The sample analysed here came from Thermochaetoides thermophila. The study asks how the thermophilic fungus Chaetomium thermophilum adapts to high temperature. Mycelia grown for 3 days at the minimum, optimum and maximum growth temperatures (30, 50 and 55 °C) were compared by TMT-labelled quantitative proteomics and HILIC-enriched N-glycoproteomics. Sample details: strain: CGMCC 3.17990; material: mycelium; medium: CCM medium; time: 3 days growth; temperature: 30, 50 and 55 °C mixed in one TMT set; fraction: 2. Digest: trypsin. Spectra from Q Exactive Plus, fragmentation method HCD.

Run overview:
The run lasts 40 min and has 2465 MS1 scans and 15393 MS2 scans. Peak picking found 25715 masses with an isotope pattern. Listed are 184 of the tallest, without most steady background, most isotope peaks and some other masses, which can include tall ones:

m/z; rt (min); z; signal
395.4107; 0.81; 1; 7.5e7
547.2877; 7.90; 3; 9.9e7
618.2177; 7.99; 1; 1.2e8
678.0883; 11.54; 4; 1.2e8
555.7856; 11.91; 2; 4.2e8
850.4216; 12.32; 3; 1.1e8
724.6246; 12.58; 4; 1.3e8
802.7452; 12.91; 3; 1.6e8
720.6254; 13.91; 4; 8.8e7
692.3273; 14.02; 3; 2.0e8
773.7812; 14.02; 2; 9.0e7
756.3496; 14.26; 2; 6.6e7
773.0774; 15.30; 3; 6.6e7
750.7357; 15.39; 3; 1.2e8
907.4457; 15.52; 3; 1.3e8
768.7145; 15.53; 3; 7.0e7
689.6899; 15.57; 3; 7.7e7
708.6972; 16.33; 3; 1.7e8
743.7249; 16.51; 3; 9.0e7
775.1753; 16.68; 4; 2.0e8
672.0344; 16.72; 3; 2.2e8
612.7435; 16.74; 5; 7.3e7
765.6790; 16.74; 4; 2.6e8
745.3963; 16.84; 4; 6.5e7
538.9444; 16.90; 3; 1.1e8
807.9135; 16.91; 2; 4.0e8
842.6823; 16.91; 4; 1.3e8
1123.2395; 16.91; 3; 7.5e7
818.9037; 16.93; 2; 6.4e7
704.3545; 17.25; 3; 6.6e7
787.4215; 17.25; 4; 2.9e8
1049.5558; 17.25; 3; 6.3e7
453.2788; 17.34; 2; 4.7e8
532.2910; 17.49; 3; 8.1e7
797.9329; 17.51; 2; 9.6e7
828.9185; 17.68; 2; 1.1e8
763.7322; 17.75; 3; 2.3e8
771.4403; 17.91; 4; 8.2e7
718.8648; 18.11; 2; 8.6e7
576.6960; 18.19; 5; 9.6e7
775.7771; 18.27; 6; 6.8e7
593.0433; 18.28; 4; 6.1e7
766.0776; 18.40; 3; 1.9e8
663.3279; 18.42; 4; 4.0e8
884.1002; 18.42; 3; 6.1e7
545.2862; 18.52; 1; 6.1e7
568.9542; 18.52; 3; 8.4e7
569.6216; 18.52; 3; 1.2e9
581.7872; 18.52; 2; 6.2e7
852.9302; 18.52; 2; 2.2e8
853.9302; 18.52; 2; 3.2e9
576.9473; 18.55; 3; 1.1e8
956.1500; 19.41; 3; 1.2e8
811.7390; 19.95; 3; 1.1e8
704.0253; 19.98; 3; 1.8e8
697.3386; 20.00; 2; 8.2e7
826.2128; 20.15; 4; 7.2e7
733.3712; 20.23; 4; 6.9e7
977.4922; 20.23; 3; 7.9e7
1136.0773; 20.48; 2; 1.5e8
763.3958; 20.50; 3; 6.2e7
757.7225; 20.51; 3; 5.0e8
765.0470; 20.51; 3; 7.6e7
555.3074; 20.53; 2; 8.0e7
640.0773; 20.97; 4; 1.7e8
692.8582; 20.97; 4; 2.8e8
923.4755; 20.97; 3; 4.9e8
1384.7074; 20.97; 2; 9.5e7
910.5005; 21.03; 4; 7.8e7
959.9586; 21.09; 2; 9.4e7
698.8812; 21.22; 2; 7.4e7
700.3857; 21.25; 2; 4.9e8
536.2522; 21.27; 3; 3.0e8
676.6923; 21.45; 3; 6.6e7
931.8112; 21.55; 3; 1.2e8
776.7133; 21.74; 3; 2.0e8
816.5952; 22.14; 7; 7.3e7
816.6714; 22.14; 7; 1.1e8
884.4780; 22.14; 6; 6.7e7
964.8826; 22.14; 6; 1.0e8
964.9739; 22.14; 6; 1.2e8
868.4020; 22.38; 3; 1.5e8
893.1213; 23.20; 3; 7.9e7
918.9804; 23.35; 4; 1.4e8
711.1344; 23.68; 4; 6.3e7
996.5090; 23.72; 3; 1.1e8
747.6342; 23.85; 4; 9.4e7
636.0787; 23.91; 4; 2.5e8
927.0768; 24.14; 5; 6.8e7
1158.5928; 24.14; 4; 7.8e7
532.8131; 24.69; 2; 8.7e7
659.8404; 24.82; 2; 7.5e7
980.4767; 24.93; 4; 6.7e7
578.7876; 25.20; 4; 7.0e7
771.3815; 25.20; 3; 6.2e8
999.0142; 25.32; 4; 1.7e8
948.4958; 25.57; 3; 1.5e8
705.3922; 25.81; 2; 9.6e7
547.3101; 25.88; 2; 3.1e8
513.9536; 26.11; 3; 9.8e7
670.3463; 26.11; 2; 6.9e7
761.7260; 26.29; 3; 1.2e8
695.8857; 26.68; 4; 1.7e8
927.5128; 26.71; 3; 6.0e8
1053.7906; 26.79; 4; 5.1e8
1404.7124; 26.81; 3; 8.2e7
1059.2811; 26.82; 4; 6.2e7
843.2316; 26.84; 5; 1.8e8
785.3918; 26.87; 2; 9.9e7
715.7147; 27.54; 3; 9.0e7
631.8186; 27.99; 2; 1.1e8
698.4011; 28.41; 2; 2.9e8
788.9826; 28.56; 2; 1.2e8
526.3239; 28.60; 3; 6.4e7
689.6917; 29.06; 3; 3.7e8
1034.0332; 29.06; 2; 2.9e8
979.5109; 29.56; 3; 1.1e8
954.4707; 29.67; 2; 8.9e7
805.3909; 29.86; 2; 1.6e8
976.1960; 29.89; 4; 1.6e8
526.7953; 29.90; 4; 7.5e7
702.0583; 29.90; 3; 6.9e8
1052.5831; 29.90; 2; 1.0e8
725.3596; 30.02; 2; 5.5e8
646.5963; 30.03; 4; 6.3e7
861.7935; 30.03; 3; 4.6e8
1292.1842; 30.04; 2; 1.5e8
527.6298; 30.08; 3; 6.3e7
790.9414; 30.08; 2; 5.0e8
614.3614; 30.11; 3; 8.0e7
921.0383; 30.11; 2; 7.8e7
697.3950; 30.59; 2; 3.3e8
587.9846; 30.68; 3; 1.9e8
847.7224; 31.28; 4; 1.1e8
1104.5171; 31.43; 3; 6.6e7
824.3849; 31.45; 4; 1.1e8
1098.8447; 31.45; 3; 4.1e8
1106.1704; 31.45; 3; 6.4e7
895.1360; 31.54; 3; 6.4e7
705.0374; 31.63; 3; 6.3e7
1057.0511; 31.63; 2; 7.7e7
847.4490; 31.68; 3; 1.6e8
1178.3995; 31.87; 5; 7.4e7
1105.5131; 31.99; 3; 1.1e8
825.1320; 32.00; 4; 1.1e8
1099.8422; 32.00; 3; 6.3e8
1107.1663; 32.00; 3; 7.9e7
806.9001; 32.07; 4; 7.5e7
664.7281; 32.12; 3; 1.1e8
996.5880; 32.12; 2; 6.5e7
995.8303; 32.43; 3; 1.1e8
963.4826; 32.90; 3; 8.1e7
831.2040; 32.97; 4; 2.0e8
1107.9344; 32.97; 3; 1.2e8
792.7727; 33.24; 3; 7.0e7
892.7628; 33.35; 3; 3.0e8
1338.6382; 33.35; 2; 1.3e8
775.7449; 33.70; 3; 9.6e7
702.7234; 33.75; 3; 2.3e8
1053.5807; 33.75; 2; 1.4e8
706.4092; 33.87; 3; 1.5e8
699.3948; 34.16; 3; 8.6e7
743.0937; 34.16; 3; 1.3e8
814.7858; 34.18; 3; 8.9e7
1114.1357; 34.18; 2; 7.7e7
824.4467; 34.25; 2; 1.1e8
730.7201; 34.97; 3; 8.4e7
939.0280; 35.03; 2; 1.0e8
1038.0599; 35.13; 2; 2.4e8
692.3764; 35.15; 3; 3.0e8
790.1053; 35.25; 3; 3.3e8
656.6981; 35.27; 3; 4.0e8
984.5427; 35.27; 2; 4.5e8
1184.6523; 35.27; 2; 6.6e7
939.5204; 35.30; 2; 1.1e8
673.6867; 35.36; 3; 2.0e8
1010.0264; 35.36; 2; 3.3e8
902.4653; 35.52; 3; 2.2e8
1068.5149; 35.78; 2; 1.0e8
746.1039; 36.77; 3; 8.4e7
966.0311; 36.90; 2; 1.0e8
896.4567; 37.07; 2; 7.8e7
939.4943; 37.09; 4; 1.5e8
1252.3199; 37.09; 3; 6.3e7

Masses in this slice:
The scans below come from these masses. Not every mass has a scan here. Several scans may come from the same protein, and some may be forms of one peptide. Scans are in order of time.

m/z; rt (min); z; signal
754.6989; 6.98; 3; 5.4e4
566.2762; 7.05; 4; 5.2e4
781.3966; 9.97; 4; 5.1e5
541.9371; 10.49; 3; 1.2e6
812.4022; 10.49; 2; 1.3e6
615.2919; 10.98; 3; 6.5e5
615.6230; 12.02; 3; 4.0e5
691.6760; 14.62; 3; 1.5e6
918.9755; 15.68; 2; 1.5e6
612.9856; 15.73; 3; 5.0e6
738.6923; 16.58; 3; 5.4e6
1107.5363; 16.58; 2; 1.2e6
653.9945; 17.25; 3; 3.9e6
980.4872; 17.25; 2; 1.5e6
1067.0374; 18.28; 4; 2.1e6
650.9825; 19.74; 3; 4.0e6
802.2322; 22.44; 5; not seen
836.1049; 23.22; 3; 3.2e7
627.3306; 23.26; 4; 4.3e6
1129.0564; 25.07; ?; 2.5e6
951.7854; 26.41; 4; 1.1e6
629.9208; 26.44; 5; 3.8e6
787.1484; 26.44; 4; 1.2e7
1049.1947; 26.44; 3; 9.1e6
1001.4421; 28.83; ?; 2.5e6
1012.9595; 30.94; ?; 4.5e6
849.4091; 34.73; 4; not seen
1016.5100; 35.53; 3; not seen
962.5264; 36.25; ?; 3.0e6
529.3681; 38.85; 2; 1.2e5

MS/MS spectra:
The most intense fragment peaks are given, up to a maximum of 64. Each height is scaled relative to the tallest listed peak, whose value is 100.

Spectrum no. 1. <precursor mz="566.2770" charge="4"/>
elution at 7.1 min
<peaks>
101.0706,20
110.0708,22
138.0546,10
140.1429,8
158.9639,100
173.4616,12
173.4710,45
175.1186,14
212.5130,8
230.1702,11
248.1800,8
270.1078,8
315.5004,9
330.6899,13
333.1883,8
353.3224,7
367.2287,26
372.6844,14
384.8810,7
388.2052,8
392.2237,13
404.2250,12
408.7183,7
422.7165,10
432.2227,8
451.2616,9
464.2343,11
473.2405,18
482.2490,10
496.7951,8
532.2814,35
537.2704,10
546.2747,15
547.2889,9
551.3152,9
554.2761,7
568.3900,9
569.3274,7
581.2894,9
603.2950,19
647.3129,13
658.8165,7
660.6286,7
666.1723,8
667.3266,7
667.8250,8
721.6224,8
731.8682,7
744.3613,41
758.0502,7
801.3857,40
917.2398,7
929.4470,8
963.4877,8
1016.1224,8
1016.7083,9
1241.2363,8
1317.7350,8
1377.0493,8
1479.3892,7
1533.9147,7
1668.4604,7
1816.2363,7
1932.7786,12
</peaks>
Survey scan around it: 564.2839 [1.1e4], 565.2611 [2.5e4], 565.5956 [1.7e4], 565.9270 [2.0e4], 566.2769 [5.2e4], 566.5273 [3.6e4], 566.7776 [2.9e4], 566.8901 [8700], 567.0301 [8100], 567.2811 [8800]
Fragment annotation:
immonium Q	101.0706
immonium H	110.0708
y1	175.1186
cleaved tag	230.1702
internal-GPD	270.1078
y3	333.1883
b1	367.2287
y7(2+)	372.6844
b5(2+)	388.2052
y4	404.2250
b6-18(2+)	422.7165
b7-18(2+)	473.2405
b7(2+)	482.2490
y5	532.2814
b8-18(2+)	537.2704
b8(2+)	546.2747
b3	551.3152
b9(2+)	603.2950
y6	647.3129
b10-17(2+)	658.8165
b10(2+)	667.3266
b10(2+) isotope	667.8250
y7	744.3613
y8	801.3857
y9	929.4470
b7	963.4877
Proposed sequence: (tmt)-HPSHSSTQNQQGPDQAASR
Match probability: 0.99

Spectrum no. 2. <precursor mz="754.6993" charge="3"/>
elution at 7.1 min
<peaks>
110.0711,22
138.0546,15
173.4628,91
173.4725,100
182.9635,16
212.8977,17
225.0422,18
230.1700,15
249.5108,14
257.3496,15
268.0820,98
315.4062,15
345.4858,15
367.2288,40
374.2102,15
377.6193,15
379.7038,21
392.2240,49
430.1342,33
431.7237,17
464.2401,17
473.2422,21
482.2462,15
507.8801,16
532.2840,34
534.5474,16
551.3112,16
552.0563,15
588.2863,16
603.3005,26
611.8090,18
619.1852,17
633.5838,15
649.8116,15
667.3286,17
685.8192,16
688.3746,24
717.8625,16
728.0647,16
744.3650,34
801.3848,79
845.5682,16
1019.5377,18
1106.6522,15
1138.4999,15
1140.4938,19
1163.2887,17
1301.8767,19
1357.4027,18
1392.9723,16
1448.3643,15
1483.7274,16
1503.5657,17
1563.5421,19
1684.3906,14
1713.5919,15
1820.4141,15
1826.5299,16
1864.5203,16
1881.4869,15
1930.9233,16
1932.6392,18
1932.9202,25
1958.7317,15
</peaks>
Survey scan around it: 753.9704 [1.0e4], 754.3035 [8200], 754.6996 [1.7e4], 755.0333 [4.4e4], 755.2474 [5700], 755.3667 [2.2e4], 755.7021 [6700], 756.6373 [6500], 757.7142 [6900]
Same neutral mass as scan 1, in a different charge state and at about the same time. The peaks in common include that scan's b1, b3, b7(2+), b9(2+), b10(2+), y5, y7 and y8.
Fragment annotation:
immonium H	110.0711
cleaved tag	230.1700
b1	367.2288
b6(2+)	431.7237
b7-18(2+)	473.2422
b7(2+)	482.2462
y5	532.2840
b3	551.3112
b9(2+)	603.3005
b10(2+)	667.3286
b4	688.3746
y7	744.3650
y8	801.3848
Proposed sequence: (tmt)-HPSHSSTQNQQGPDQAASR
Match probability: 0.99

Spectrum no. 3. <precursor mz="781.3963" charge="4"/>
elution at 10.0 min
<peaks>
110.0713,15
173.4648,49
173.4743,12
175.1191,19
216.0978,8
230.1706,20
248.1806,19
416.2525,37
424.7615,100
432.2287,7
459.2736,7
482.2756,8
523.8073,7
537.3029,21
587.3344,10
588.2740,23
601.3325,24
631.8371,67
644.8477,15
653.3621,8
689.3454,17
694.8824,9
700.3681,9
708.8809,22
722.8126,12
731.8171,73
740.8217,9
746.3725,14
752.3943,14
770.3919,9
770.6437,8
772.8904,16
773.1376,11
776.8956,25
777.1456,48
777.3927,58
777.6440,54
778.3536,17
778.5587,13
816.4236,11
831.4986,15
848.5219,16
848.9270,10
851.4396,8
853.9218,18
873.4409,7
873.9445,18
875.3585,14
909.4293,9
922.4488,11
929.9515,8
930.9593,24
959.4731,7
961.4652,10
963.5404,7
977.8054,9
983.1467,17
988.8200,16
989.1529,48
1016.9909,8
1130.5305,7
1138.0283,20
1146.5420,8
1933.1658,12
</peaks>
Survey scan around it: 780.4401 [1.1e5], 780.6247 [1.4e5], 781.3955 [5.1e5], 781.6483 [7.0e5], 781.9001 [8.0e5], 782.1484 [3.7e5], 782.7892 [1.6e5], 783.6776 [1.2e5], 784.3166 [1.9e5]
Fragment annotation:
y1	175.1191
internal-QS	216.0978
cleaved tag	230.1706
b3(2+)	416.2525
y6(2+)	424.7615
y7(2+)	482.2756
b6(2+)	537.3029
internal-K(tmt)DGG	587.3344
b7(2+)	601.3325
y10(2+)	631.8371
b8(2+)	644.8477
y11(2+)	689.3454
b9-17(2+)	700.3681
b9(2+)	708.8809
y12(2+)	746.3725
b10(2+)	752.3943
precursor-18(4+)	776.8956
precursor-17(4+)	777.1456
precursor-17(4+) isotope	777.3927
precursor-17(4+) 2nd isotope	777.6440
b11(2+)	816.4236
b3	831.4986
y6	848.5219
y14(2+)	853.9218
b12(2+)	873.4409
y15-17(2+)	909.4293
b13-17(2+)	922.4488
b13(2+)	930.9593
b14(2+)	959.4731
y16(2+)	961.4652
y7	963.5404
b17(2+)	1138.0283
y20(2+)	1146.5420
Proposed sequence: (tmt)-EK(tmt)DGGQQSQSQNN(deam)GNQN(deam)GGTTK(tmt)R
Match probability: 0.98

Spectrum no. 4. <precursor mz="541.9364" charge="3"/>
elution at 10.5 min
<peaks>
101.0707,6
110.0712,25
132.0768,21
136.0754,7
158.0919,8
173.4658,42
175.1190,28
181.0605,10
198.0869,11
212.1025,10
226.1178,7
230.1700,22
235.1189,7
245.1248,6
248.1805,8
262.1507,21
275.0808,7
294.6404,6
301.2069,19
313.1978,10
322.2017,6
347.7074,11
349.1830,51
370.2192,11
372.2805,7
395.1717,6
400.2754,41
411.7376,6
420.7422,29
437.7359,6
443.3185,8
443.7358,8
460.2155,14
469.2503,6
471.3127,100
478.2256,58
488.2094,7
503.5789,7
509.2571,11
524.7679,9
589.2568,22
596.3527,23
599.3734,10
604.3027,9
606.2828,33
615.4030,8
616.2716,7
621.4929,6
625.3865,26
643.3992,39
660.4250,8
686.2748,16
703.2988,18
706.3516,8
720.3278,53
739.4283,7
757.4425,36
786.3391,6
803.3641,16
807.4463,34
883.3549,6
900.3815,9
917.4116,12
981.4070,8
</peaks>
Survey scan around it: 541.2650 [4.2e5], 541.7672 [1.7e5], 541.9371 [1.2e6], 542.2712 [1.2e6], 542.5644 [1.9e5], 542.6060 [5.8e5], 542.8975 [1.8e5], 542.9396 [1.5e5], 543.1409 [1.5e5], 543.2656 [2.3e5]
Fragment annotation:
immonium Q	101.0707
y1-17	158.0919
y1	175.1190
cleaved tag	230.1700
y2-17	245.1248
y2	262.1507
y5-18(2+)	294.6404
b1	301.2069
y3	349.1830
a2	372.2805
b2	400.2754
a3	443.3185
y4-18	460.2155
b3	471.3127
y4	478.2256
y5-17	589.2568
y5	606.2828
a5	615.4030
b5-18	625.3865
b5	643.3992
y6-17	703.2988
y6	720.3278
b6-18	739.4283
b6	757.4425
y7-64	803.3641
y8-64	917.4116
y8	981.4070
Proposed sequence: (tmt)-AVAATNM(ox)NQESSR
Match probability: 0.99

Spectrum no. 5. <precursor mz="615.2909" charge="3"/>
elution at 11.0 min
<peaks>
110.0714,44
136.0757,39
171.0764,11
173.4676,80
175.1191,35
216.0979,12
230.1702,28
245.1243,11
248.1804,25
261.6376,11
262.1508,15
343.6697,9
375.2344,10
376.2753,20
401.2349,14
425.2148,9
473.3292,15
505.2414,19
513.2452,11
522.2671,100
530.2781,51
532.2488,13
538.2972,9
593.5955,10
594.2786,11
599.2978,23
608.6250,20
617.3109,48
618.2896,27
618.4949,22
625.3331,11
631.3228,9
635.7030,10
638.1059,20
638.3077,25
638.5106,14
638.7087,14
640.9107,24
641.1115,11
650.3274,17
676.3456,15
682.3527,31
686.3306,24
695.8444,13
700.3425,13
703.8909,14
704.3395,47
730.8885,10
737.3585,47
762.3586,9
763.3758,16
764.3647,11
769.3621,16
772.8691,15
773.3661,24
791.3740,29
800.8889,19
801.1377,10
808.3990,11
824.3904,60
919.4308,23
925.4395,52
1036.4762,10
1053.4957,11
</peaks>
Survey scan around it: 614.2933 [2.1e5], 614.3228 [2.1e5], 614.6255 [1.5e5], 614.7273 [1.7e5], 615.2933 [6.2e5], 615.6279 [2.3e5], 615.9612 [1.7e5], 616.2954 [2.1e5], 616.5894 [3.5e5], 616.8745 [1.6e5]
Fragment annotation:
immonium Y	136.0757
y1	175.1191
internal-SQ	216.0979
cleaved tag	230.1702
y2-17	245.1243
y4(2+)	261.6376
y2	262.1508
b2	401.2349
y3	425.2148
y4-17	505.2414
y4	522.2671
b3	530.2781
b4-18	599.2978
b4	617.3109
y5	650.3274
a5	676.3456
b5-18	686.3306
b5	704.3395
y6	737.3585
a6	763.3758
b6-18	773.3661
b6	791.3740
y7	824.3904
b7	919.4308
y8	925.4395
y9-17	1036.4762
y9	1053.4957
Proposed sequence: (tmt)-NGESSSQTSSQPYSR
Match probability: 0.99

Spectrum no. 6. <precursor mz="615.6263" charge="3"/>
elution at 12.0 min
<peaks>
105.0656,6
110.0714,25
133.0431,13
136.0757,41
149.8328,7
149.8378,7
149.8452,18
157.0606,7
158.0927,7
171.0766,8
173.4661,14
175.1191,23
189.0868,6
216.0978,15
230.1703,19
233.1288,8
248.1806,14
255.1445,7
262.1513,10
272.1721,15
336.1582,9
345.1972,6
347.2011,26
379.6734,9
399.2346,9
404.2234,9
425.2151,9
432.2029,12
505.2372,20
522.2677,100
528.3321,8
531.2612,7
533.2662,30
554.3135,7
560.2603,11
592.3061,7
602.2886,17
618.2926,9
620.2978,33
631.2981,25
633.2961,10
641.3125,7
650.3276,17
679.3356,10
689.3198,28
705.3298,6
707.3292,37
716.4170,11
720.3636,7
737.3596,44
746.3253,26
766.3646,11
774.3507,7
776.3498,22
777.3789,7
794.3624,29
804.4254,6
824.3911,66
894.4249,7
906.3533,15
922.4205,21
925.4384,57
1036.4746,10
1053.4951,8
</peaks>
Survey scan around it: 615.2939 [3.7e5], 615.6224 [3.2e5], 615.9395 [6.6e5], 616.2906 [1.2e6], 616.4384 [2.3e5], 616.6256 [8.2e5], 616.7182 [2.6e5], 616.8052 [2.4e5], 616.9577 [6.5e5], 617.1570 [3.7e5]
Compared with scan 5, the neutral mass is about 1.01 Da heavier. Recurring here: scan 5's y2, y3, y4, y5, y6, y7, y8 and y9. Shifted by that mass: that scan's b5 to 705.3298.
Fragment annotation:
immonium Y	136.0757
y1-17	158.0927
internal-TS-18	171.0766
y1	175.1191
internal-TS	189.0868
internal-SQ	216.0978
cleaved tag	230.1703
y2	262.1513
b1	345.1972
y3	425.2151
y4-17	505.2372
y4	522.2677
b3	531.2612
b4	618.2926
y5-17	633.2961
y5	650.3276
b5	705.3298
y6	737.3596
b6-18	774.3507
y7	824.3911
y8	925.4384
y9-17	1036.4746
y9	1053.4951
Proposed sequence: (tmt)-N(deam)GESSSQTSSQPYSR
Match probability: 0.90

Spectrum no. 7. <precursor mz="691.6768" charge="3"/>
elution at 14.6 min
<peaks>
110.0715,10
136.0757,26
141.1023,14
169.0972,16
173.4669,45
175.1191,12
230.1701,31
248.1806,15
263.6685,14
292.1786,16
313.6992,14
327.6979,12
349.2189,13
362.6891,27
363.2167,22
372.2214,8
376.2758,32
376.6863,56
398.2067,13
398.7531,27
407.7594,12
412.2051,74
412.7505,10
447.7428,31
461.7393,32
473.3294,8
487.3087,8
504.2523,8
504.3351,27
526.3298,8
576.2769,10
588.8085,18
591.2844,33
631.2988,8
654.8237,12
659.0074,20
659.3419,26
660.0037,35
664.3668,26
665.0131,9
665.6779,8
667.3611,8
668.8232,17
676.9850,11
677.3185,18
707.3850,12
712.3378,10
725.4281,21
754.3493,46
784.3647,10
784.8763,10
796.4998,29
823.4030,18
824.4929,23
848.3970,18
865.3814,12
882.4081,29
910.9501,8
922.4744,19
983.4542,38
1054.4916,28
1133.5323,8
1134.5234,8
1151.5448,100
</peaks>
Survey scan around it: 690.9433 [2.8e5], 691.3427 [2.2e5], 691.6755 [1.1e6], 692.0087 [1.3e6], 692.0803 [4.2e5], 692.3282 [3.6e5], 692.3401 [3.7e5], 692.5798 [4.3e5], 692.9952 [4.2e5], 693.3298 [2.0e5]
Fragment annotation:
immonium Y	136.0757
internal-PA-28	141.1023
internal-PA	169.0972
y1	175.1191
cleaved tag	230.1701
b3-98(2+)	263.6685
b4-98(2+)	292.1786
b5-98(2+)	327.6979
b6-98(2+)	363.2167
b5(2+)	376.6863
internal-PATQ	398.2067
b6(2+)	412.2051
b7-98(2+)	412.7505
b7(2+)	461.7393
y4	504.2523
b3-98	526.3298
y10(2+)	576.2769
y5	591.2844
b6-98	725.4281
y6	754.3493
b6	823.4030
b7-98	824.4929
y7-17	865.3814
y7	882.4081
b7	922.4744
y8	983.4542
y9	1054.4916
y10-18	1133.5323
y10-17	1134.5234
y10	1151.5448
Proposed sequence: (tmt)-RAS(ph)GAAVPATQYSSNQR
Match probability: 0.98

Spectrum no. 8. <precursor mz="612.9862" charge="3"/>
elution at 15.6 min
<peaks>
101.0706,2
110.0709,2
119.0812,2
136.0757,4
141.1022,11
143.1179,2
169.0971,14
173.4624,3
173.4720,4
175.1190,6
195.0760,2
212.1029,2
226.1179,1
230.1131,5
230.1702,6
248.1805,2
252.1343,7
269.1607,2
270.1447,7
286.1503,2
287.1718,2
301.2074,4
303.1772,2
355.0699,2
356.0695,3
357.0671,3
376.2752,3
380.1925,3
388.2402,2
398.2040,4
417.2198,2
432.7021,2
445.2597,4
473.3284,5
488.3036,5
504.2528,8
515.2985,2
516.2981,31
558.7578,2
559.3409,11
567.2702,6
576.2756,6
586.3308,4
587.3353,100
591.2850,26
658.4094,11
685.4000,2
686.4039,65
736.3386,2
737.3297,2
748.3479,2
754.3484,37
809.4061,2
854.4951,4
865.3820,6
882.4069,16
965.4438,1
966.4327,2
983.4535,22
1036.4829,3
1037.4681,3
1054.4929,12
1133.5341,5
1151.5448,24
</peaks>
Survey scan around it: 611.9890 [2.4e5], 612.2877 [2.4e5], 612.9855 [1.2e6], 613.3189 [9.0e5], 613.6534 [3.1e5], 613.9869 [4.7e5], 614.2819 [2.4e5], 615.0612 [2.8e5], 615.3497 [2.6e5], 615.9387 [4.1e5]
Relative to scan 7, this peptide measures about 236.07 Da lighter. Shared peaks include scan 7's y4, y5, y6, y7, y8, y9, y10 and y10(2+). Shifted by that mass: that scan's b6 to 587.3353 (b5 here), b7 to 686.4039 (b6 here).
Fragment annotation:
immonium Q	101.0706
immonium Y	136.0757
internal-PA-28	141.1022
internal-PA	169.0971
y1	175.1190
internal-TQ-18	212.1029
internal-TQ	230.1131
cleaved tag	230.1702
internal-PAT-18	252.1343
internal-PAT	270.1447
y2-17	286.1503
b1	301.2074
y2	303.1772
b2	388.2402
internal-PATQ	398.2040
y3	417.2198
y7-18(2+)	432.7021
b3	445.2597
a4	488.3036
y4	504.2528
b4	516.2981
a5	559.3409
y10-18(2+)	567.2702
y10(2+)	576.2756
b5	587.3353
y5	591.2850
a6	658.4094
b6	686.4039
y6-18	736.3386
y6	754.3484
b8	854.4951
y7-17	865.3820
y7	882.4069
y8-18	965.4438
y8-17	966.4327
y8	983.4535
y9-18	1036.4829
y9-17	1037.4681
y9	1054.4929
y10-18	1133.5341
y10	1151.5448
Proposed sequence: (tmt)-ASGAAVPATQYSSNQR
Match probability: 0.99

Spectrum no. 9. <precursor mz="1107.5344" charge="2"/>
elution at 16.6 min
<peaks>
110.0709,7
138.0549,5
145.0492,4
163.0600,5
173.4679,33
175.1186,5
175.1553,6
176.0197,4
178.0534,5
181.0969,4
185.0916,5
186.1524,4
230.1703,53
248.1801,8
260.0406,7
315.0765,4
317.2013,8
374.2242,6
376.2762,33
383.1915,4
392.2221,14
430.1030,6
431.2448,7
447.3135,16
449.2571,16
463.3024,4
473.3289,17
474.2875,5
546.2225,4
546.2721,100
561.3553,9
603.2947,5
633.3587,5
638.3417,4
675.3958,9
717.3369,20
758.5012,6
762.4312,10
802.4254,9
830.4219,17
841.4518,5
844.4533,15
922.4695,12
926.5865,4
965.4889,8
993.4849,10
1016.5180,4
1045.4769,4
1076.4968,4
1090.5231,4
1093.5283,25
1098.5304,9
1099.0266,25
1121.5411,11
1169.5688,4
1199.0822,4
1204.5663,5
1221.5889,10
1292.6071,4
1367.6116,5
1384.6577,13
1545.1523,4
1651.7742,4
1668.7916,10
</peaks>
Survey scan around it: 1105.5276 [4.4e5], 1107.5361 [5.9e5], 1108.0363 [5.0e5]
Fragment annotation:
cleaved tag	230.1703
b1	317.2013
b2	374.2242
y1	376.2762
b3	431.2448
y2	447.3135
b4	546.2721
y3	561.3553
b5	603.2947
y4	675.3958
b6	717.3369
y5	762.4312
a7	802.4254
b7	830.4219
y6	922.4695
a8	965.4889
b8	993.4849
y8-17	1076.4968
y8	1093.5283
precursor-18(2+)	1098.5304
precursor-17(2+)	1099.0266
b9	1121.5411
y9-17	1204.5663
y9	1221.5889
b11	1292.6071
y10-17	1367.6116
y10	1384.6577
y13-17	1651.7742
y13	1668.7916
Proposed sequence: (tmt)-SGGN(deam)GNIYQGNC(cam)SNNAK(tmt)
Match probability: 0.99

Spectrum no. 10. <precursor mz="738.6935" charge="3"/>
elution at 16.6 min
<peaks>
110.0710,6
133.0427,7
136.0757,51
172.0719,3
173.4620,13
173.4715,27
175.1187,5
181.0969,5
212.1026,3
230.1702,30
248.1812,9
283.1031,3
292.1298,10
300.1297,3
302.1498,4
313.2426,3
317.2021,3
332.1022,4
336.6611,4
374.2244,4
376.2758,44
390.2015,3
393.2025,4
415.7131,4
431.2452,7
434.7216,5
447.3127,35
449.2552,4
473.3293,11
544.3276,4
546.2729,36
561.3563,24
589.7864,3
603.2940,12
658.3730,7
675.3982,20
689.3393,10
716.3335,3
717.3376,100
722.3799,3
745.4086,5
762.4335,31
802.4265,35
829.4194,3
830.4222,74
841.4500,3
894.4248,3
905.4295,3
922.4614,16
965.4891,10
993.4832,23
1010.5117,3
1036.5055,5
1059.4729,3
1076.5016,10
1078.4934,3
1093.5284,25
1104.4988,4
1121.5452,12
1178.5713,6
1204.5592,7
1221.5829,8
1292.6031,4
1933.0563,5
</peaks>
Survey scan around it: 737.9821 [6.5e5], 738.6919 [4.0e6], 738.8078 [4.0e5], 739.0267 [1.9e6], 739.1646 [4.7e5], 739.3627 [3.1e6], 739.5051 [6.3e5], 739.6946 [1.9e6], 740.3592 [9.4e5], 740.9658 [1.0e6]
Same neutral mass as scan 9, at another charge and at about the same time. Shared peaks include that scan's y1, y2, y3, y4, y5, y6, y8 and y9.
Fragment annotation:
immonium C(cam)	133.0427
immonium Y	136.0757
internal-GN	172.0719
cleaved tag	230.1702
internal-YQ	292.1298
internal-QGN	300.1297
b1	317.2021
internal-GNC(cam)	332.1022
b2	374.2244
y1	376.2758
b3	431.2452
y2	447.3127
y3-17	544.3276
b4	546.2729
y3	561.3563
b5	603.2940
y4-17	658.3730
y4	675.3982
a6	689.3393
b6	717.3376
y5-17	745.4086
y5	762.4335
a7	802.4265
b7	830.4222
y6-17	905.4295
y6	922.4614
a8	965.4891
b8	993.4832
y7	1036.5055
y8-17	1076.5016
y8	1093.5284
b9	1121.5452
b10	1178.5713
y9-17	1204.5592
y9	1221.5829
b11	1292.6031
Proposed sequence: (tmt)-SGGN(deam)GNIYQGNC(cam)SNNAK(tmt)
Match probability: 0.99

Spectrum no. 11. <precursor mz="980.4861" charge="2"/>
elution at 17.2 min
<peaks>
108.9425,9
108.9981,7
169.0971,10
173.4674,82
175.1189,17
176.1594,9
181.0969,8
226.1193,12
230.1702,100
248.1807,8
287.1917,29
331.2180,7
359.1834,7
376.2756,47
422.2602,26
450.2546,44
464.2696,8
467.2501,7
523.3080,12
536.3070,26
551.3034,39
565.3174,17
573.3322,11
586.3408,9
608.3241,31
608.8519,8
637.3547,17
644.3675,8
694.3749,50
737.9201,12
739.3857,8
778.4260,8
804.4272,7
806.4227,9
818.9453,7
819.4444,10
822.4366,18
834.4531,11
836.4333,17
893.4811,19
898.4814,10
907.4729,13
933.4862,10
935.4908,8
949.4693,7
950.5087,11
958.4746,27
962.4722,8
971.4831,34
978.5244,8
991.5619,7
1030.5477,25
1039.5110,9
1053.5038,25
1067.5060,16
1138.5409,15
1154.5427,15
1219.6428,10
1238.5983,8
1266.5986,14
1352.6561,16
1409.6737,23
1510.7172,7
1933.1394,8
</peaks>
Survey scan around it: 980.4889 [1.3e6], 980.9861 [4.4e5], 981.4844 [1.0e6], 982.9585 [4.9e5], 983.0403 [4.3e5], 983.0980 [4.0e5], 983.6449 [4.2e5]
Fragment annotation:
cleaved tag	230.1702
b1	287.1917
y1	376.2756
a2	422.2602
b2	450.2546
a3	523.3080
y2	536.3070
b3	551.3034
b4	608.3241
y3	637.3547
y4	694.3749
a6	778.4260
y5-18	804.4272
b6	806.4227
y5	822.4366
b7	907.4729
precursor-18(2+)	971.4831
a8	1039.5110
y7	1053.5038
b8	1067.5060
b9	1138.5409
y8	1154.5427
a10	1238.5983
b10	1266.5986
y10	1352.6561
y11	1409.6737
y12	1510.7172
Proposed sequence: (tmt)-GYTGPTTC(cam)AQGTC(cam)K(tmt)
Match probability: 0.99

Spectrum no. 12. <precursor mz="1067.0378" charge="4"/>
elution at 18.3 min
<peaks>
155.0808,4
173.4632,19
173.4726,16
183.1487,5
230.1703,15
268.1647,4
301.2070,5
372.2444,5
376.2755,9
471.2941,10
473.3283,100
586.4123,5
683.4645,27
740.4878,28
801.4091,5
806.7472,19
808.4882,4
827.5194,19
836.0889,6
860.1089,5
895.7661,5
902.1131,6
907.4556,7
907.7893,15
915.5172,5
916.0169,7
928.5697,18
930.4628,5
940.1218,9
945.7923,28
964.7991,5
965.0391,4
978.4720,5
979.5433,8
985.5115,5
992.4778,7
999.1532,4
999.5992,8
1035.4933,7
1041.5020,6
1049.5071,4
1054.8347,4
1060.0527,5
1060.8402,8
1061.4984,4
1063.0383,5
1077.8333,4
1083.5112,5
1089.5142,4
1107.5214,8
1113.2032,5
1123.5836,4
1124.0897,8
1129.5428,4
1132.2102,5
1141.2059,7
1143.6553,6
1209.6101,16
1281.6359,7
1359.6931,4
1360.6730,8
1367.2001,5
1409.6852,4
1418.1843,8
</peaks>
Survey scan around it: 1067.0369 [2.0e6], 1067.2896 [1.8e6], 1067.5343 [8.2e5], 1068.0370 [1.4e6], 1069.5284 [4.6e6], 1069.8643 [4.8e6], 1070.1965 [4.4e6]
Fragment annotation:
internal-GP	155.0808
cleaved tag	230.1703
internal-GPL	268.1647
b1	301.2070
b2	372.2444
y1	376.2755
b5(2+)	471.2941
y2	473.3283
y3	586.4123
y4	683.4645
y5	740.4878
b16(3+)	806.7472
y6	827.5194
b19(3+)	907.4556
b19(3+) isotope	907.7893
b11(2+)	915.5172
b11(2+) isotope	916.0169
y7	928.5697
b20(3+)	945.7923
b21(3+)	964.7991
b12(2+)	979.5433
y8	999.5992
b23(3+)	1041.5020
b25(3+)	1089.5142
b26(3+)	1113.2032
b14(2+)	1123.5836
b14(2+) isotope	1124.0897
y10	1143.6553
b16(2+)	1209.6101
b19(2+)	1360.6730
b20-17(2+)	1409.6852
b20(2+)	1418.1843
Proposed sequence: (tmt)-AAPK(tmt)DEESK(tmt)GEQC(cam)QGDSTNN(deam)GTEGSATSGPLPK(tmt)
Match probability: 0.90

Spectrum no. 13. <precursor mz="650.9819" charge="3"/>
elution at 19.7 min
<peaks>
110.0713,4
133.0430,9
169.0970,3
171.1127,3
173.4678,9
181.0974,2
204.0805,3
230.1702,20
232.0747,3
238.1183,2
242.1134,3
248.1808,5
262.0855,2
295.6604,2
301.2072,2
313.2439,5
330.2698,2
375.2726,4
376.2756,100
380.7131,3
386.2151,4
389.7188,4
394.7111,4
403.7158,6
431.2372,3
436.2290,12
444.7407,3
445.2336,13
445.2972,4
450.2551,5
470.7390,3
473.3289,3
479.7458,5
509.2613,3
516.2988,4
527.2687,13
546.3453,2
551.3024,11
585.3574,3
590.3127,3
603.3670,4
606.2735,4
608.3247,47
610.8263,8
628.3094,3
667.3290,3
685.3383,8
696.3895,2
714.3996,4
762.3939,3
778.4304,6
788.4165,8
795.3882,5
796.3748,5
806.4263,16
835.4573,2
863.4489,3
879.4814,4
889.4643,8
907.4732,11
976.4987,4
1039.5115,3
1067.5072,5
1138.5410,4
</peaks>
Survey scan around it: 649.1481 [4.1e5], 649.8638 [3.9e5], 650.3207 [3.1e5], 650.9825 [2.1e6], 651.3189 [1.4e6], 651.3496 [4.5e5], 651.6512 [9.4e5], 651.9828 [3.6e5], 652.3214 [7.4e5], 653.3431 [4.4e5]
Relative to scan 11, the neutral mass is about 9.03 Da lighter. Shared peaks include that scan's b2, b3, b4, b6, b7, b8, b9 and y1. Shifted by that mass: that scan's y2 to 527.2687, y4 to 685.3383.
Fragment annotation:
immonium C(cam)	133.0430
internal-C(cam)A-28	204.0805
cleaved tag	230.1702
internal-C(cam)A	232.0747
internal-TC(cam)	262.0855
y1	376.2756
b2	450.2551
y2-18	509.2613
y2	527.2687
b3	551.3024
b4-18	590.3127
b4	608.3247
y4-18	667.3290
y4	685.3383
a6	778.4304
b6-18	788.4165
y5-18	795.3882
y5-17	796.3748
b6	806.4263
a7	879.4814
b7-18	889.4643
b7	907.4732
a8	1039.5115
b8	1067.5072
b9	1138.5410
Proposed sequence: (tmt)-GYTGPTTC(cam)AQGTC(triox)K(tmt)
Match probability: 0.90

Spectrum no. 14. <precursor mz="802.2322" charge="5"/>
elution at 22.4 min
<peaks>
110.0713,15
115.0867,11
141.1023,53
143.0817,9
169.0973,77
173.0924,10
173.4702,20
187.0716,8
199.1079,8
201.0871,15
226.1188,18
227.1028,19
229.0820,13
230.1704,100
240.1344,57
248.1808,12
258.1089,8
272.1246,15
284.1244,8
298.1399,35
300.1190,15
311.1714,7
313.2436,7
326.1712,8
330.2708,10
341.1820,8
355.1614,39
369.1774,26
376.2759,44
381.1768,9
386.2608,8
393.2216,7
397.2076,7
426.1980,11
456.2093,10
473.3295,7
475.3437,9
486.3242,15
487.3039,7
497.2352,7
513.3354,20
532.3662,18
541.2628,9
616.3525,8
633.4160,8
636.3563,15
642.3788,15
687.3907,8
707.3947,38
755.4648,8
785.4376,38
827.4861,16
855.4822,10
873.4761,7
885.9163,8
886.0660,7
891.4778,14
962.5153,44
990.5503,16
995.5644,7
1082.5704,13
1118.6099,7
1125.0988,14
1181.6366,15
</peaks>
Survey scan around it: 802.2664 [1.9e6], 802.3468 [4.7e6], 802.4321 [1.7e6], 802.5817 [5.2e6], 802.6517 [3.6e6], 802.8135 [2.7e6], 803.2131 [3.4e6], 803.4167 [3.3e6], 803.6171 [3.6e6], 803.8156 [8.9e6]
Fragment annotation: none
Proposed sequence: none found

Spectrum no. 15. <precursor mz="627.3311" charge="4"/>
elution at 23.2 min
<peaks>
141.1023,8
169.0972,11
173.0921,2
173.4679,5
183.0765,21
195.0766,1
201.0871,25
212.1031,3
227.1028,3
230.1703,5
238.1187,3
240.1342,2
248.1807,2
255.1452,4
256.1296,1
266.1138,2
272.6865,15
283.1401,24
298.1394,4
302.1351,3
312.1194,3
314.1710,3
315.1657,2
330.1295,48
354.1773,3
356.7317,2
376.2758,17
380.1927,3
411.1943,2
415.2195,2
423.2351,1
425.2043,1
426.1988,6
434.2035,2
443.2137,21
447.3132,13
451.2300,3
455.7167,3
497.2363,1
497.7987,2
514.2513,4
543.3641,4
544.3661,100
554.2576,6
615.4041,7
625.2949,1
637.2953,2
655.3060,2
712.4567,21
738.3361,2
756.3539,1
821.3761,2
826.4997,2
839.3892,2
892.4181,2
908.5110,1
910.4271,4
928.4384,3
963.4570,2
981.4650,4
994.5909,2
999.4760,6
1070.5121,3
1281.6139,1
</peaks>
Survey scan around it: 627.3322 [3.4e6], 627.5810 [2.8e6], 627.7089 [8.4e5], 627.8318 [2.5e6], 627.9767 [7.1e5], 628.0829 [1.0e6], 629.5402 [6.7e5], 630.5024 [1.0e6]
Fragment annotation:
internal-AP-28	141.1023
internal-AP	169.0972
a2	173.0921
b2-18	183.0765
b2	201.0871
internal-NP	212.1031
internal-PE	227.1028
cleaved tag	230.1703
internal-AAP	240.1342
y3(2+)	272.6865
internal-PAN	283.1401
internal-APE	298.1394
a3	302.1351
b3-18	312.1194
internal-AEL	314.1710
b3	330.1295
internal-APAN	354.1773
y5(2+)	356.7317
y1	376.2758
internal-PANP	380.1927
a4	415.2195
b4-18	425.2043
internal-PEAQ	426.1988
b4	443.2137
y2	447.3132
internal-PANPA	451.2300
y8(2+)	497.7987
b5	514.2513
y3	544.3661
internal-PEAQQ	554.2576
y4	615.4041
internal-PEAQQT	655.3060
y5	712.4567
y6	826.4997
y8	994.5909
Proposed sequence: (ac)-SAELAPEAQQTTTAAPANPAPAK(tmt)
Match probability: 0.99

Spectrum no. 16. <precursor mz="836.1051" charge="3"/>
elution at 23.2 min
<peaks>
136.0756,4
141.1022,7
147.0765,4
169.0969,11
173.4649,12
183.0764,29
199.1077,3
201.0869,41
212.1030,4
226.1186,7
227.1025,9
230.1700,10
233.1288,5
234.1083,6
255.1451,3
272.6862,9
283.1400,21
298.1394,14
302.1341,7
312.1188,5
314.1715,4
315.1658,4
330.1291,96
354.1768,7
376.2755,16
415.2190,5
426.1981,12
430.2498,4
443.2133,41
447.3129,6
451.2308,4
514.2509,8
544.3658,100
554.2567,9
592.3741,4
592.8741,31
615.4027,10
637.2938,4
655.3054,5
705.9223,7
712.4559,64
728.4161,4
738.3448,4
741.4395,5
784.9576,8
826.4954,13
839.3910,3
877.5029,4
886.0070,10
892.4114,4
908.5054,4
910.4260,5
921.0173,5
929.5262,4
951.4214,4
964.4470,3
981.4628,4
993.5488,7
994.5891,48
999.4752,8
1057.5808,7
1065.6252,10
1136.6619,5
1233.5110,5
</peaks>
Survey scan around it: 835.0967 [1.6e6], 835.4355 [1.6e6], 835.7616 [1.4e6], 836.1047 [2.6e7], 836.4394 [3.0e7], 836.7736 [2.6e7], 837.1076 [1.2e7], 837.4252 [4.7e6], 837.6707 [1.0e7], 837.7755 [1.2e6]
The same neutral mass as scan 15, at another charge and at about the same time. The peaks in common include scan 15's y1, y2, y3, y3(2+), y4, y5, y6 and y8.
Fragment annotation:
internal-AP-28	141.1022
internal-AP	169.0969
b2-18	183.0764
internal-PE-28	199.1077
b2	201.0869
internal-NP	212.1030
internal-PE	227.1025
cleaved tag	230.1700
y3(2+)	272.6862
internal-PAN	283.1400
internal-APE	298.1394
a3	302.1341
b3-18	312.1188
internal-AEL	314.1715
b3	330.1291
internal-APAN	354.1768
y1	376.2755
a4	415.2190
internal-PEAQ	426.1981
b4	443.2133
y2	447.3129
internal-PANPA	451.2308
b5	514.2509
y3	544.3658
internal-PEAQQ	554.2567
y4	615.4027
internal-PEAQQT	655.3054
y5	712.4559
y6	826.4954
y8	994.5891
y9	1065.6252
y10	1136.6619
Proposed sequence: (ac)-SAELAPEAQQTTTAAPANPAPAK(tmt)
Match probability: 0.99

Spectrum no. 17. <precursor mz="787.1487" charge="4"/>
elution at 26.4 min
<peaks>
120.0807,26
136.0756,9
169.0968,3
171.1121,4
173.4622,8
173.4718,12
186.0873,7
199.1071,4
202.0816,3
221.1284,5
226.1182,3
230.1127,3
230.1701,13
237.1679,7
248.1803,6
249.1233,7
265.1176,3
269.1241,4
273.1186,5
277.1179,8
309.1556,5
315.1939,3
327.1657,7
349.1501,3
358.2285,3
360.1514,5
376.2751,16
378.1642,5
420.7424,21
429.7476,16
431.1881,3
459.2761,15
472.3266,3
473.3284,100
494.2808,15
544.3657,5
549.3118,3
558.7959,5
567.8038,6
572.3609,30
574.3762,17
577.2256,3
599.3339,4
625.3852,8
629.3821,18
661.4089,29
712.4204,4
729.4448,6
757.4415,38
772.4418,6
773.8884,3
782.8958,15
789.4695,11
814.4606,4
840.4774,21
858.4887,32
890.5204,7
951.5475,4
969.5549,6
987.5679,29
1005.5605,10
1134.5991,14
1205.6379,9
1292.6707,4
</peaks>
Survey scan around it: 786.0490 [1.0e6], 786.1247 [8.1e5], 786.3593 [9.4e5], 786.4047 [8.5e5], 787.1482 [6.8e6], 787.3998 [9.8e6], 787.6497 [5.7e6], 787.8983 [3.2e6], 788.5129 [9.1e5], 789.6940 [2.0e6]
Fragment annotation:
immonium F	120.0807
immonium Y	136.0756
internal-IG	171.1121
internal-GQ	186.0873
internal-PT	199.1071
internal-SN	202.0816
internal-TF-28	221.1284
internal-QP	226.1182
internal-QT	230.1127
cleaved tag	230.1701
y2(2+)	237.1679
internal-TF	249.1233
internal-YT	265.1176
internal-SNA	273.1186
internal-FE	277.1179
internal-QPT-18	309.1556
internal-QPT	327.1657
internal-NAY	349.1501
b2	358.2285
internal-ASSN	360.1514
y1	376.2751
internal-TFE	378.1642
b3	459.2761
y2	473.3284
a4	544.3657
y8-18(2+)	549.3118
b4	572.3609
y3	574.3762
b5	629.3821
y4	661.4089
a6	729.4448
b6	757.4415
y5-17	772.4418
precursor-17(4+)	782.8958
y5	789.4695
b7-18	840.4774
b7	858.4887
y6	890.5204
y7-18	969.5549
y7	987.5679
b8	1005.5605
b9	1134.5991
b10	1205.6379
b11	1292.6707
Proposed sequence: (tmt)-GATIGQTFEASSNAYTSDQPTQSTPK(tmt)
Match probability: 0.99

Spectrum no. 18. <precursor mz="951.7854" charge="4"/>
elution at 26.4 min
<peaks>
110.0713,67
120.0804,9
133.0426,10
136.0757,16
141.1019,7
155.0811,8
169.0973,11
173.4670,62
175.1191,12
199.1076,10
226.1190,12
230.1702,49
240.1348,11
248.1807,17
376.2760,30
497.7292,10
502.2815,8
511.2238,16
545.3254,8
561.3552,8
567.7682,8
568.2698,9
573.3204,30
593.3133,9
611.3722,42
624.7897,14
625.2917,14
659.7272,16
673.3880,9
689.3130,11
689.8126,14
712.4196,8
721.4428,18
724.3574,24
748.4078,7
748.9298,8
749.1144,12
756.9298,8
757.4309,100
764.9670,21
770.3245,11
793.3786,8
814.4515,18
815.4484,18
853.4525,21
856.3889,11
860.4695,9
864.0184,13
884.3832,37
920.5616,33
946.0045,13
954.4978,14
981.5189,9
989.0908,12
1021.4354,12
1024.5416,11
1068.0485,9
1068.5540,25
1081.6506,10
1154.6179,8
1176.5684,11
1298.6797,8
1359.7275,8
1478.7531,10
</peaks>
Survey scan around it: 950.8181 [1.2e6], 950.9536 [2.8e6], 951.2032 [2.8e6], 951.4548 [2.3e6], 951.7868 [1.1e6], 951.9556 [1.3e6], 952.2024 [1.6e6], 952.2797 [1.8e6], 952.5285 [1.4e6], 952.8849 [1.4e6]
Fragment annotation:
immonium H	110.0713
y1	175.1191
cleaved tag	230.1702
b3	502.2815
a4	545.3254
b4	573.3204
b8(2+)	611.3722
b15(3+)	659.7272
b11(2+)	764.9670
y7	853.4525
b13(2+)	864.0184
b14(2+)	920.5616
y8	954.4978
b15(2+)	989.0908
y10	1154.6179
y12	1298.6797
y14-64	1478.7531
Proposed sequence: (tmt)-GTNAPPPK(tmt)PPLPTLHLATPM(ox)GSTVTPQEQPVR
Match probability: 0.90

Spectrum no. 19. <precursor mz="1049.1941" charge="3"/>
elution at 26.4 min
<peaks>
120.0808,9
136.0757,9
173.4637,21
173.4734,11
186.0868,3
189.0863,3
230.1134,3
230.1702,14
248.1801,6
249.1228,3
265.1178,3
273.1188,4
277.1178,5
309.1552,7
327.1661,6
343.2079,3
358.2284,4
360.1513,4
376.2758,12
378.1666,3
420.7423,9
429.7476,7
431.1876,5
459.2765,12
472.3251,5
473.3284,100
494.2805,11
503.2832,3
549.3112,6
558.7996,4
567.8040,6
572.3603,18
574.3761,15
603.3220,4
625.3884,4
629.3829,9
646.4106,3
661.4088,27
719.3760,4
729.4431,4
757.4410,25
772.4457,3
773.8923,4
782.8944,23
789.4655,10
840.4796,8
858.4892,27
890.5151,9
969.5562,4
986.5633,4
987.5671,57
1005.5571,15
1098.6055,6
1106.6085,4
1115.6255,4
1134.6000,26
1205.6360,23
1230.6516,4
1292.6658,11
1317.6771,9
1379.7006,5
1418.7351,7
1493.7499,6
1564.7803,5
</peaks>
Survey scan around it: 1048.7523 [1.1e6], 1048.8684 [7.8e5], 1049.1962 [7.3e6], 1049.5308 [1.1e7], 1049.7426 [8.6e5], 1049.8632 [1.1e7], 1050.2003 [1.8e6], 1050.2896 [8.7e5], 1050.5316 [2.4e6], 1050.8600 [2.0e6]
Same neutral mass as scan 17, in a different charge state and at about the same time. The peaks in common include that scan's b11, y1, y2, y3, y4, y5, y6 and y7.
Fragment annotation:
immonium F	120.0808
immonium Y	136.0757
internal-GQ	186.0868
internal-TS	189.0863
internal-QT	230.1134
cleaved tag	230.1702
internal-TF	249.1228
internal-YT	265.1178
internal-SNA	273.1188
internal-FE	277.1178
internal-QPT-18	309.1552
internal-QPT	327.1661
b2	358.2284
internal-ASSN	360.1513
y1	376.2758
internal-TFE	378.1666
b3	459.2765
y2	473.3284
y8-18(2+)	549.3112
b4	572.3603
y3	574.3761
b5	629.3829
y4	661.4088
a6	729.4431
b6	757.4410
y5-17	772.4457
y12-17(2+)	782.8944
y5	789.4655
b7-18	840.4796
b7	858.4892
y6	890.5151
y7-18	969.5562
y7	987.5671
b8	1005.5571
y8-17	1098.6055
a9	1106.6085
y8	1115.6255
b9	1134.6000
b10	1205.6360
y9	1230.6516
b11	1292.6658
y10	1317.6771
b12	1379.7006
y11	1418.7351
b13	1493.7499
b14	1564.7803
Proposed sequence: (tmt)-GATIGQTFEASSNAYTSDQPTQSTPK(tmt)
Match probability: 0.99

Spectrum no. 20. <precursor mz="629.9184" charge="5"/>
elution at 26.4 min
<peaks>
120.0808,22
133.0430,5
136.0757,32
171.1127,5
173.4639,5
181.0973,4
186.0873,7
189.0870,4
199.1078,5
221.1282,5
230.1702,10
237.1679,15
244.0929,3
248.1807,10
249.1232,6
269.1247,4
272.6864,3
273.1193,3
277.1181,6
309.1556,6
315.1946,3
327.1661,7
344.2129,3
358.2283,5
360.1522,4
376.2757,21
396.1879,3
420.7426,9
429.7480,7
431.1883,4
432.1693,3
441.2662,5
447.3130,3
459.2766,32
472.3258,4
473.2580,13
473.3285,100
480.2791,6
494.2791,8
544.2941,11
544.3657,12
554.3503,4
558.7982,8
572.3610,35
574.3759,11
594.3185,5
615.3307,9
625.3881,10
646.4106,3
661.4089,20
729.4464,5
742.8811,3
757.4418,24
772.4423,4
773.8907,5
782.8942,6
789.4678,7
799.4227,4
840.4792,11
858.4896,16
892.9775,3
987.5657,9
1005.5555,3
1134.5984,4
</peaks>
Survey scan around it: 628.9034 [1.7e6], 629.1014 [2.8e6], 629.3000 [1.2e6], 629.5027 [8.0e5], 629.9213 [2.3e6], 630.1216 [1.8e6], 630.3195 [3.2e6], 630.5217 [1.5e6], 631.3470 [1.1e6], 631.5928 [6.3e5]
Same neutral mass as scan 19, at another charge and at about the same time. Shared peaks include that scan's b8, b9, y1, y2, y3, y4, y5 and y7.
Fragment annotation:
immonium F	120.0808
immonium Y	136.0757
internal-IG	171.1127
internal-PT-18	181.0973
internal-GQ	186.0873
internal-TS	189.0870
internal-PT	199.1078
internal-TF-28	221.1282
cleaved tag	230.1702
y2(2+)	237.1679
internal-DQ	244.0929
internal-TF	249.1232
internal-SNA	273.1193
internal-FE	277.1181
internal-QPT-18	309.1556
internal-QPT	327.1661
b2	358.2283
internal-ASSN	360.1522
y1	376.2757
internal-TSDQ	432.1693
b3-18	441.2662
b3	459.2766
y2	473.3285
a4	544.3657
b4-18	554.3503
b4	572.3610
y3	574.3759
y4	661.4089
a6	729.4464
b6	757.4418
y5-17	772.4423
y12-17(2+)	782.8942
y5	789.4678
b7-18	840.4792
b7	858.4896
y7	987.5657
b8	1005.5555
b9	1134.5984
Proposed sequence: (tmt)-GATIGQTFEASSNAYTSDQPTQSTPK(tmt)
Match probability: 0.99

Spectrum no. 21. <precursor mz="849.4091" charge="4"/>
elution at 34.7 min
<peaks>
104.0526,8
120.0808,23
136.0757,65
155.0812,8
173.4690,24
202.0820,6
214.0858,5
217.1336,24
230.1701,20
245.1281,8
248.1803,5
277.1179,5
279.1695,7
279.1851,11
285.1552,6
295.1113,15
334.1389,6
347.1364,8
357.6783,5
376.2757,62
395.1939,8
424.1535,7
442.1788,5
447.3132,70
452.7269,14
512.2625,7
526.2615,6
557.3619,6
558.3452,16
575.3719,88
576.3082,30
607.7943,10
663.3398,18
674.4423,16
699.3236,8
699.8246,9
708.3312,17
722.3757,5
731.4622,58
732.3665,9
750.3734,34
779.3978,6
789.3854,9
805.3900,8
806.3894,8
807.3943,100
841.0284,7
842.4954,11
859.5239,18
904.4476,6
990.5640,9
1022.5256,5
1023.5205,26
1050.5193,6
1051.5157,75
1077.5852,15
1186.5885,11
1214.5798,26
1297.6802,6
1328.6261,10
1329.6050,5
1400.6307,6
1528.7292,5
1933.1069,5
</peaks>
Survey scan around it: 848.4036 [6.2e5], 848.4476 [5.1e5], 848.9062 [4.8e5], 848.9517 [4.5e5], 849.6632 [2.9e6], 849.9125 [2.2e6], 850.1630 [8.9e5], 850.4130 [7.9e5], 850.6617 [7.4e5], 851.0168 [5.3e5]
Fragment annotation:
immonium M	104.0526
immonium F	120.0808
immonium Y	136.0757
internal-GP	155.0812
internal-NS	202.0820
internal-PF-28	217.1336
cleaved tag	230.1701
internal-PF	245.1281
internal-FE	277.1179
internal-QGV	285.1552
internal-FM(ox)	295.1113
internal-FEG	334.1389
internal-SMQ	347.1364
y1	376.2757
internal-M(ox)FE	424.1535
internal-FM(ox)F	442.1788
y2	447.3132
y3-18	557.3619
y3-17	558.3452
y3	575.3719
y4	674.4423
y5	731.4622
b7	805.3900
b7 isotope	806.3894
y6-17	842.4954
y6	859.5239
y7	990.5640
y8	1077.5852
y10	1297.6802
Proposed sequence: (tmt)-AGTN(deam)SSGPFYNSLFM(ox)FEGYSMQGVQAK(tmt) as its M+1 isotope
Match probability: 0.60
Competing matches: (tmt)-AGTN(deam)SSGPFYN(deam)SLFM(ox)FEGYSMQGVQAK(tmt) - 0.25
Deamidation and a 13C precursor both add about 1 Da.

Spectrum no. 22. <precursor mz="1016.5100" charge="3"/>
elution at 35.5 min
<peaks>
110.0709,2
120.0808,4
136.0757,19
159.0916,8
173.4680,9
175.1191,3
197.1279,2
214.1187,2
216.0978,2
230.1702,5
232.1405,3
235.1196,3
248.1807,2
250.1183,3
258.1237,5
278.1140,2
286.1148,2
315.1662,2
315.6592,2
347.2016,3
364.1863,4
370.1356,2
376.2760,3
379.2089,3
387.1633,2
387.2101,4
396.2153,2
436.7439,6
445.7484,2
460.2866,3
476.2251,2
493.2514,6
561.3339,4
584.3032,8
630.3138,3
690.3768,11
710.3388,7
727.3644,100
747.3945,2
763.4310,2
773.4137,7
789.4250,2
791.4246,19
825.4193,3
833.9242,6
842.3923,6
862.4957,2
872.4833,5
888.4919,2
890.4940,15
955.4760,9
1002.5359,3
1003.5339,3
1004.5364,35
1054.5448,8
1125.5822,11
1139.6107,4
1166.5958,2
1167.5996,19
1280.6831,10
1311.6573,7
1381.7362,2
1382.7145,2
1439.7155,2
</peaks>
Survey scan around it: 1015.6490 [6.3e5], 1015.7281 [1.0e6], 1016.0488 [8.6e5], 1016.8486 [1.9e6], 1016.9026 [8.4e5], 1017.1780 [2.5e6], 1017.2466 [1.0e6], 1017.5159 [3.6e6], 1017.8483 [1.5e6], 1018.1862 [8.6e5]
Fragment annotation:
immonium H	110.0709
immonium F	120.0808
immonium Y	136.0757
immonium W	159.0916
y1	175.1191
internal-VN	214.1187
internal-TN	216.0978
cleaved tag	230.1702
y2	232.1405
internal-PH	235.1196
internal-NY-28	250.1183
internal-AW	258.1237
internal-NY	278.1140
internal-TVN	315.1662
y5(2+)	315.6592
y6(2+)	364.1863
y3	379.2089
y4-17	476.2251
y4	493.2514
y5	630.3138
y6-17	710.3388
y6	727.3644
b5	789.4250
y7	842.3923
b6	888.4919
y8	955.4760
b7	1002.5359
b7 isotope	1003.5339
y9	1054.5448
y10	1125.5822
y11	1311.6573
y13	1439.7155
Proposed sequence: (tmt)-N(deam)LTETVNYITNN(deam)GAWAVLDPHNFGR
Match probability: 0.65
Competing matches: (tmt)-N(deam)LTETVNYITNNGAWAVLDPHNFGR as its M+1 isotope - 0.25; (tmt)-N(deam)LTETVNYITN(deam)NGAWAVLDPHNFGR - 0.05

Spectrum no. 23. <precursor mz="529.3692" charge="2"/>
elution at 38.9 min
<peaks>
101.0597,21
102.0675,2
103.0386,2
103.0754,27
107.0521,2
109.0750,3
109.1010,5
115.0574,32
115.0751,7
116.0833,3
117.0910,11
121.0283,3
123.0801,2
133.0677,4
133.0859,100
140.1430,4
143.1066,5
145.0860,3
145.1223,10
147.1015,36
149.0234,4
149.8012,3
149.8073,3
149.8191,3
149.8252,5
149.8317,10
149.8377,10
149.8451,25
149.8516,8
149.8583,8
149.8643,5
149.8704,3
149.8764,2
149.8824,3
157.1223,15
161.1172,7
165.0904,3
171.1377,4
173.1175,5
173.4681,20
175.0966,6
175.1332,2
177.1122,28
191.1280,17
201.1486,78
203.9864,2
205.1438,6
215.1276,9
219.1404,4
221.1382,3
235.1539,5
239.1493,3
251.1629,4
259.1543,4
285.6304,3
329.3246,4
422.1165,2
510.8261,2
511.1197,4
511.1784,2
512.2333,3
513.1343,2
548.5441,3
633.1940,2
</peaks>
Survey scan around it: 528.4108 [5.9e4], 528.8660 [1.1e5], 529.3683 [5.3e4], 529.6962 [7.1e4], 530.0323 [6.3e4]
Fragment annotation: none
Proposed sequence: unassigned

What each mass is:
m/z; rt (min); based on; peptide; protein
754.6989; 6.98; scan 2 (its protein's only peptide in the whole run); (tmt)-HPSHSSTQNQQGPDQAASR; magnesium chelatase (G0SGE2) (rests on one peptide)
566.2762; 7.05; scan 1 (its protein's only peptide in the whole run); (tmt)-HPSHSSTQNQQGPDQAASR; magnesium chelatase (G0SGE2) (rests on one peptide)
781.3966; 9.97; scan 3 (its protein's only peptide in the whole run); (tmt)-EK(tmt)DGGQQSQSQNN(deam)GNQN(deam)GGTTK(tmt)R; MYND-type domain-containing protein (G0SE98) (rests on one peptide)
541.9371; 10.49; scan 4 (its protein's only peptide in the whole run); (tmt)-AVAATNM(ox)NQESSR; Kinesin-like protein (G0S663) (rests on one peptide)
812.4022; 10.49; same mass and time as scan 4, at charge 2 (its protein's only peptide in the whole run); (tmt)-AVAATNM(ox)NQESSR; Kinesin-like protein (G0S663) (rests on one peptide)
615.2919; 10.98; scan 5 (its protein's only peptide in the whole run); (tmt)-NGESSSQTSSQPYSR; BHLH domain-containing protein (G0S073) (rests on one peptide)
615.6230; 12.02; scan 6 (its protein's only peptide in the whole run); (tmt)-N(deam)GESSSQTSSQPYSR; BHLH domain-containing protein (G0S073) (rests on one peptide)
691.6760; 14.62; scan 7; (tmt)-RAS(ph)GAAVPATQYSSNQR; Bromo domain-containing protein (G0S8N9)
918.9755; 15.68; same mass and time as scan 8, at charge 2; (tmt)-ASGAAVPATQYSSNQR; Bromo domain-containing protein (G0S8N9)
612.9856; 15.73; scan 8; (tmt)-ASGAAVPATQYSSNQR; Bromo domain-containing protein (G0S8N9)
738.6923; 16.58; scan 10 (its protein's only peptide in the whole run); (tmt)-SGGN(deam)GNIYQGNC(cam)SNNAK(tmt); Hydrophobin (G0S330) (rests on one peptide)
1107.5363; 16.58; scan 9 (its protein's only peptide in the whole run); (tmt)-SGGN(deam)GNIYQGNC(cam)SNNAK(tmt); Hydrophobin (G0S330) (rests on one peptide)
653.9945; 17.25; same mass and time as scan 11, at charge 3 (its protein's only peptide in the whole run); (tmt)-GYTGPTTC(cam)AQGTC(cam)K(tmt); lytic cellulose monooxygenase (C4-dehydrogenating) (G0RYX6) (rests on one peptide)
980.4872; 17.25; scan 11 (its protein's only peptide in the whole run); (tmt)-GYTGPTTC(cam)AQGTC(cam)K(tmt); lytic cellulose monooxygenase (C4-dehydrogenating) (G0RYX6) (rests on one peptide)
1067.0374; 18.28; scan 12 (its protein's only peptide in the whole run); (tmt)-AAPK(tmt)DEESK(tmt)GEQC(cam)QGDSTNN(deam)GTEGSATSGPLPK(tmt); UBZ4-type domain-containing protein (G0RYY0) (rests on one peptide)
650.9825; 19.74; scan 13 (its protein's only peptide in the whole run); (tmt)-GYTGPTTC(cam)AQGTC(triox)K(tmt); lytic cellulose monooxygenase (C4-dehydrogenating) (G0RYX6) (rests on one peptide)
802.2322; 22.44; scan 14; unknown; -
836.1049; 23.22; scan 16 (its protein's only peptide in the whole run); (ac)-SAELAPEAQQTTTAAPANPAPAK(tmt); HTH CENPB-type domain-containing protein (G0S7L7) (rests on one peptide)
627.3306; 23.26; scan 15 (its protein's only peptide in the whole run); (ac)-SAELAPEAQQTTTAAPANPAPAK(tmt); HTH CENPB-type domain-containing protein (G0S7L7) (rests on one peptide)
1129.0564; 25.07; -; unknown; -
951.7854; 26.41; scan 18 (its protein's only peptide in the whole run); (tmt)-GTNAPPPK(tmt)PPLPTLHLATPM(ox)GSTVTPQEQPVR; Protein kinase domain-containing protein (G0SHN5) (rests on one peptide)
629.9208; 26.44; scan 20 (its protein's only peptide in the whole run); (tmt)-GATIGQTFEASSNAYTSDQPTQSTPK(tmt); Putative ubiquitin binding protein (G0RZS8) (rests on one peptide)
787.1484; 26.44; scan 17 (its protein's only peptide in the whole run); (tmt)-GATIGQTFEASSNAYTSDQPTQSTPK(tmt); Putative ubiquitin binding protein (G0RZS8) (rests on one peptide)
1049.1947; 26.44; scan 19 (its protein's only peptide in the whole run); (tmt)-GATIGQTFEASSNAYTSDQPTQSTPK(tmt); Putative ubiquitin binding protein (G0RZS8) (rests on one peptide)
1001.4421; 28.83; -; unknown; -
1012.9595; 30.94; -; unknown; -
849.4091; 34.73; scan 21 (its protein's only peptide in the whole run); (tmt)-AGTN(deam)SSGPFYNSLFM(ox)FEGYSMQGVQAK(tmt) as its M+1 isotope (uncertain); Putative FAD binding protein (G0S9Q6) (rests on one peptide)
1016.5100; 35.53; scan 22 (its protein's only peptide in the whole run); (tmt)-N(deam)LTETVNYITNN(deam)GAWAVLDPHNFGR (modification uncertain); cellulase (G0SC45) (rests on one peptide)
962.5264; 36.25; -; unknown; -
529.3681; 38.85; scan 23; unknown; -

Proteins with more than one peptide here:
- Scans 7 and 8: 2 peptides of Bromo domain-containing protein (CTHT_0038800, G0S8N9, Chaetomium thermophilum). These scans cover residues 306-322 of its 441 residues.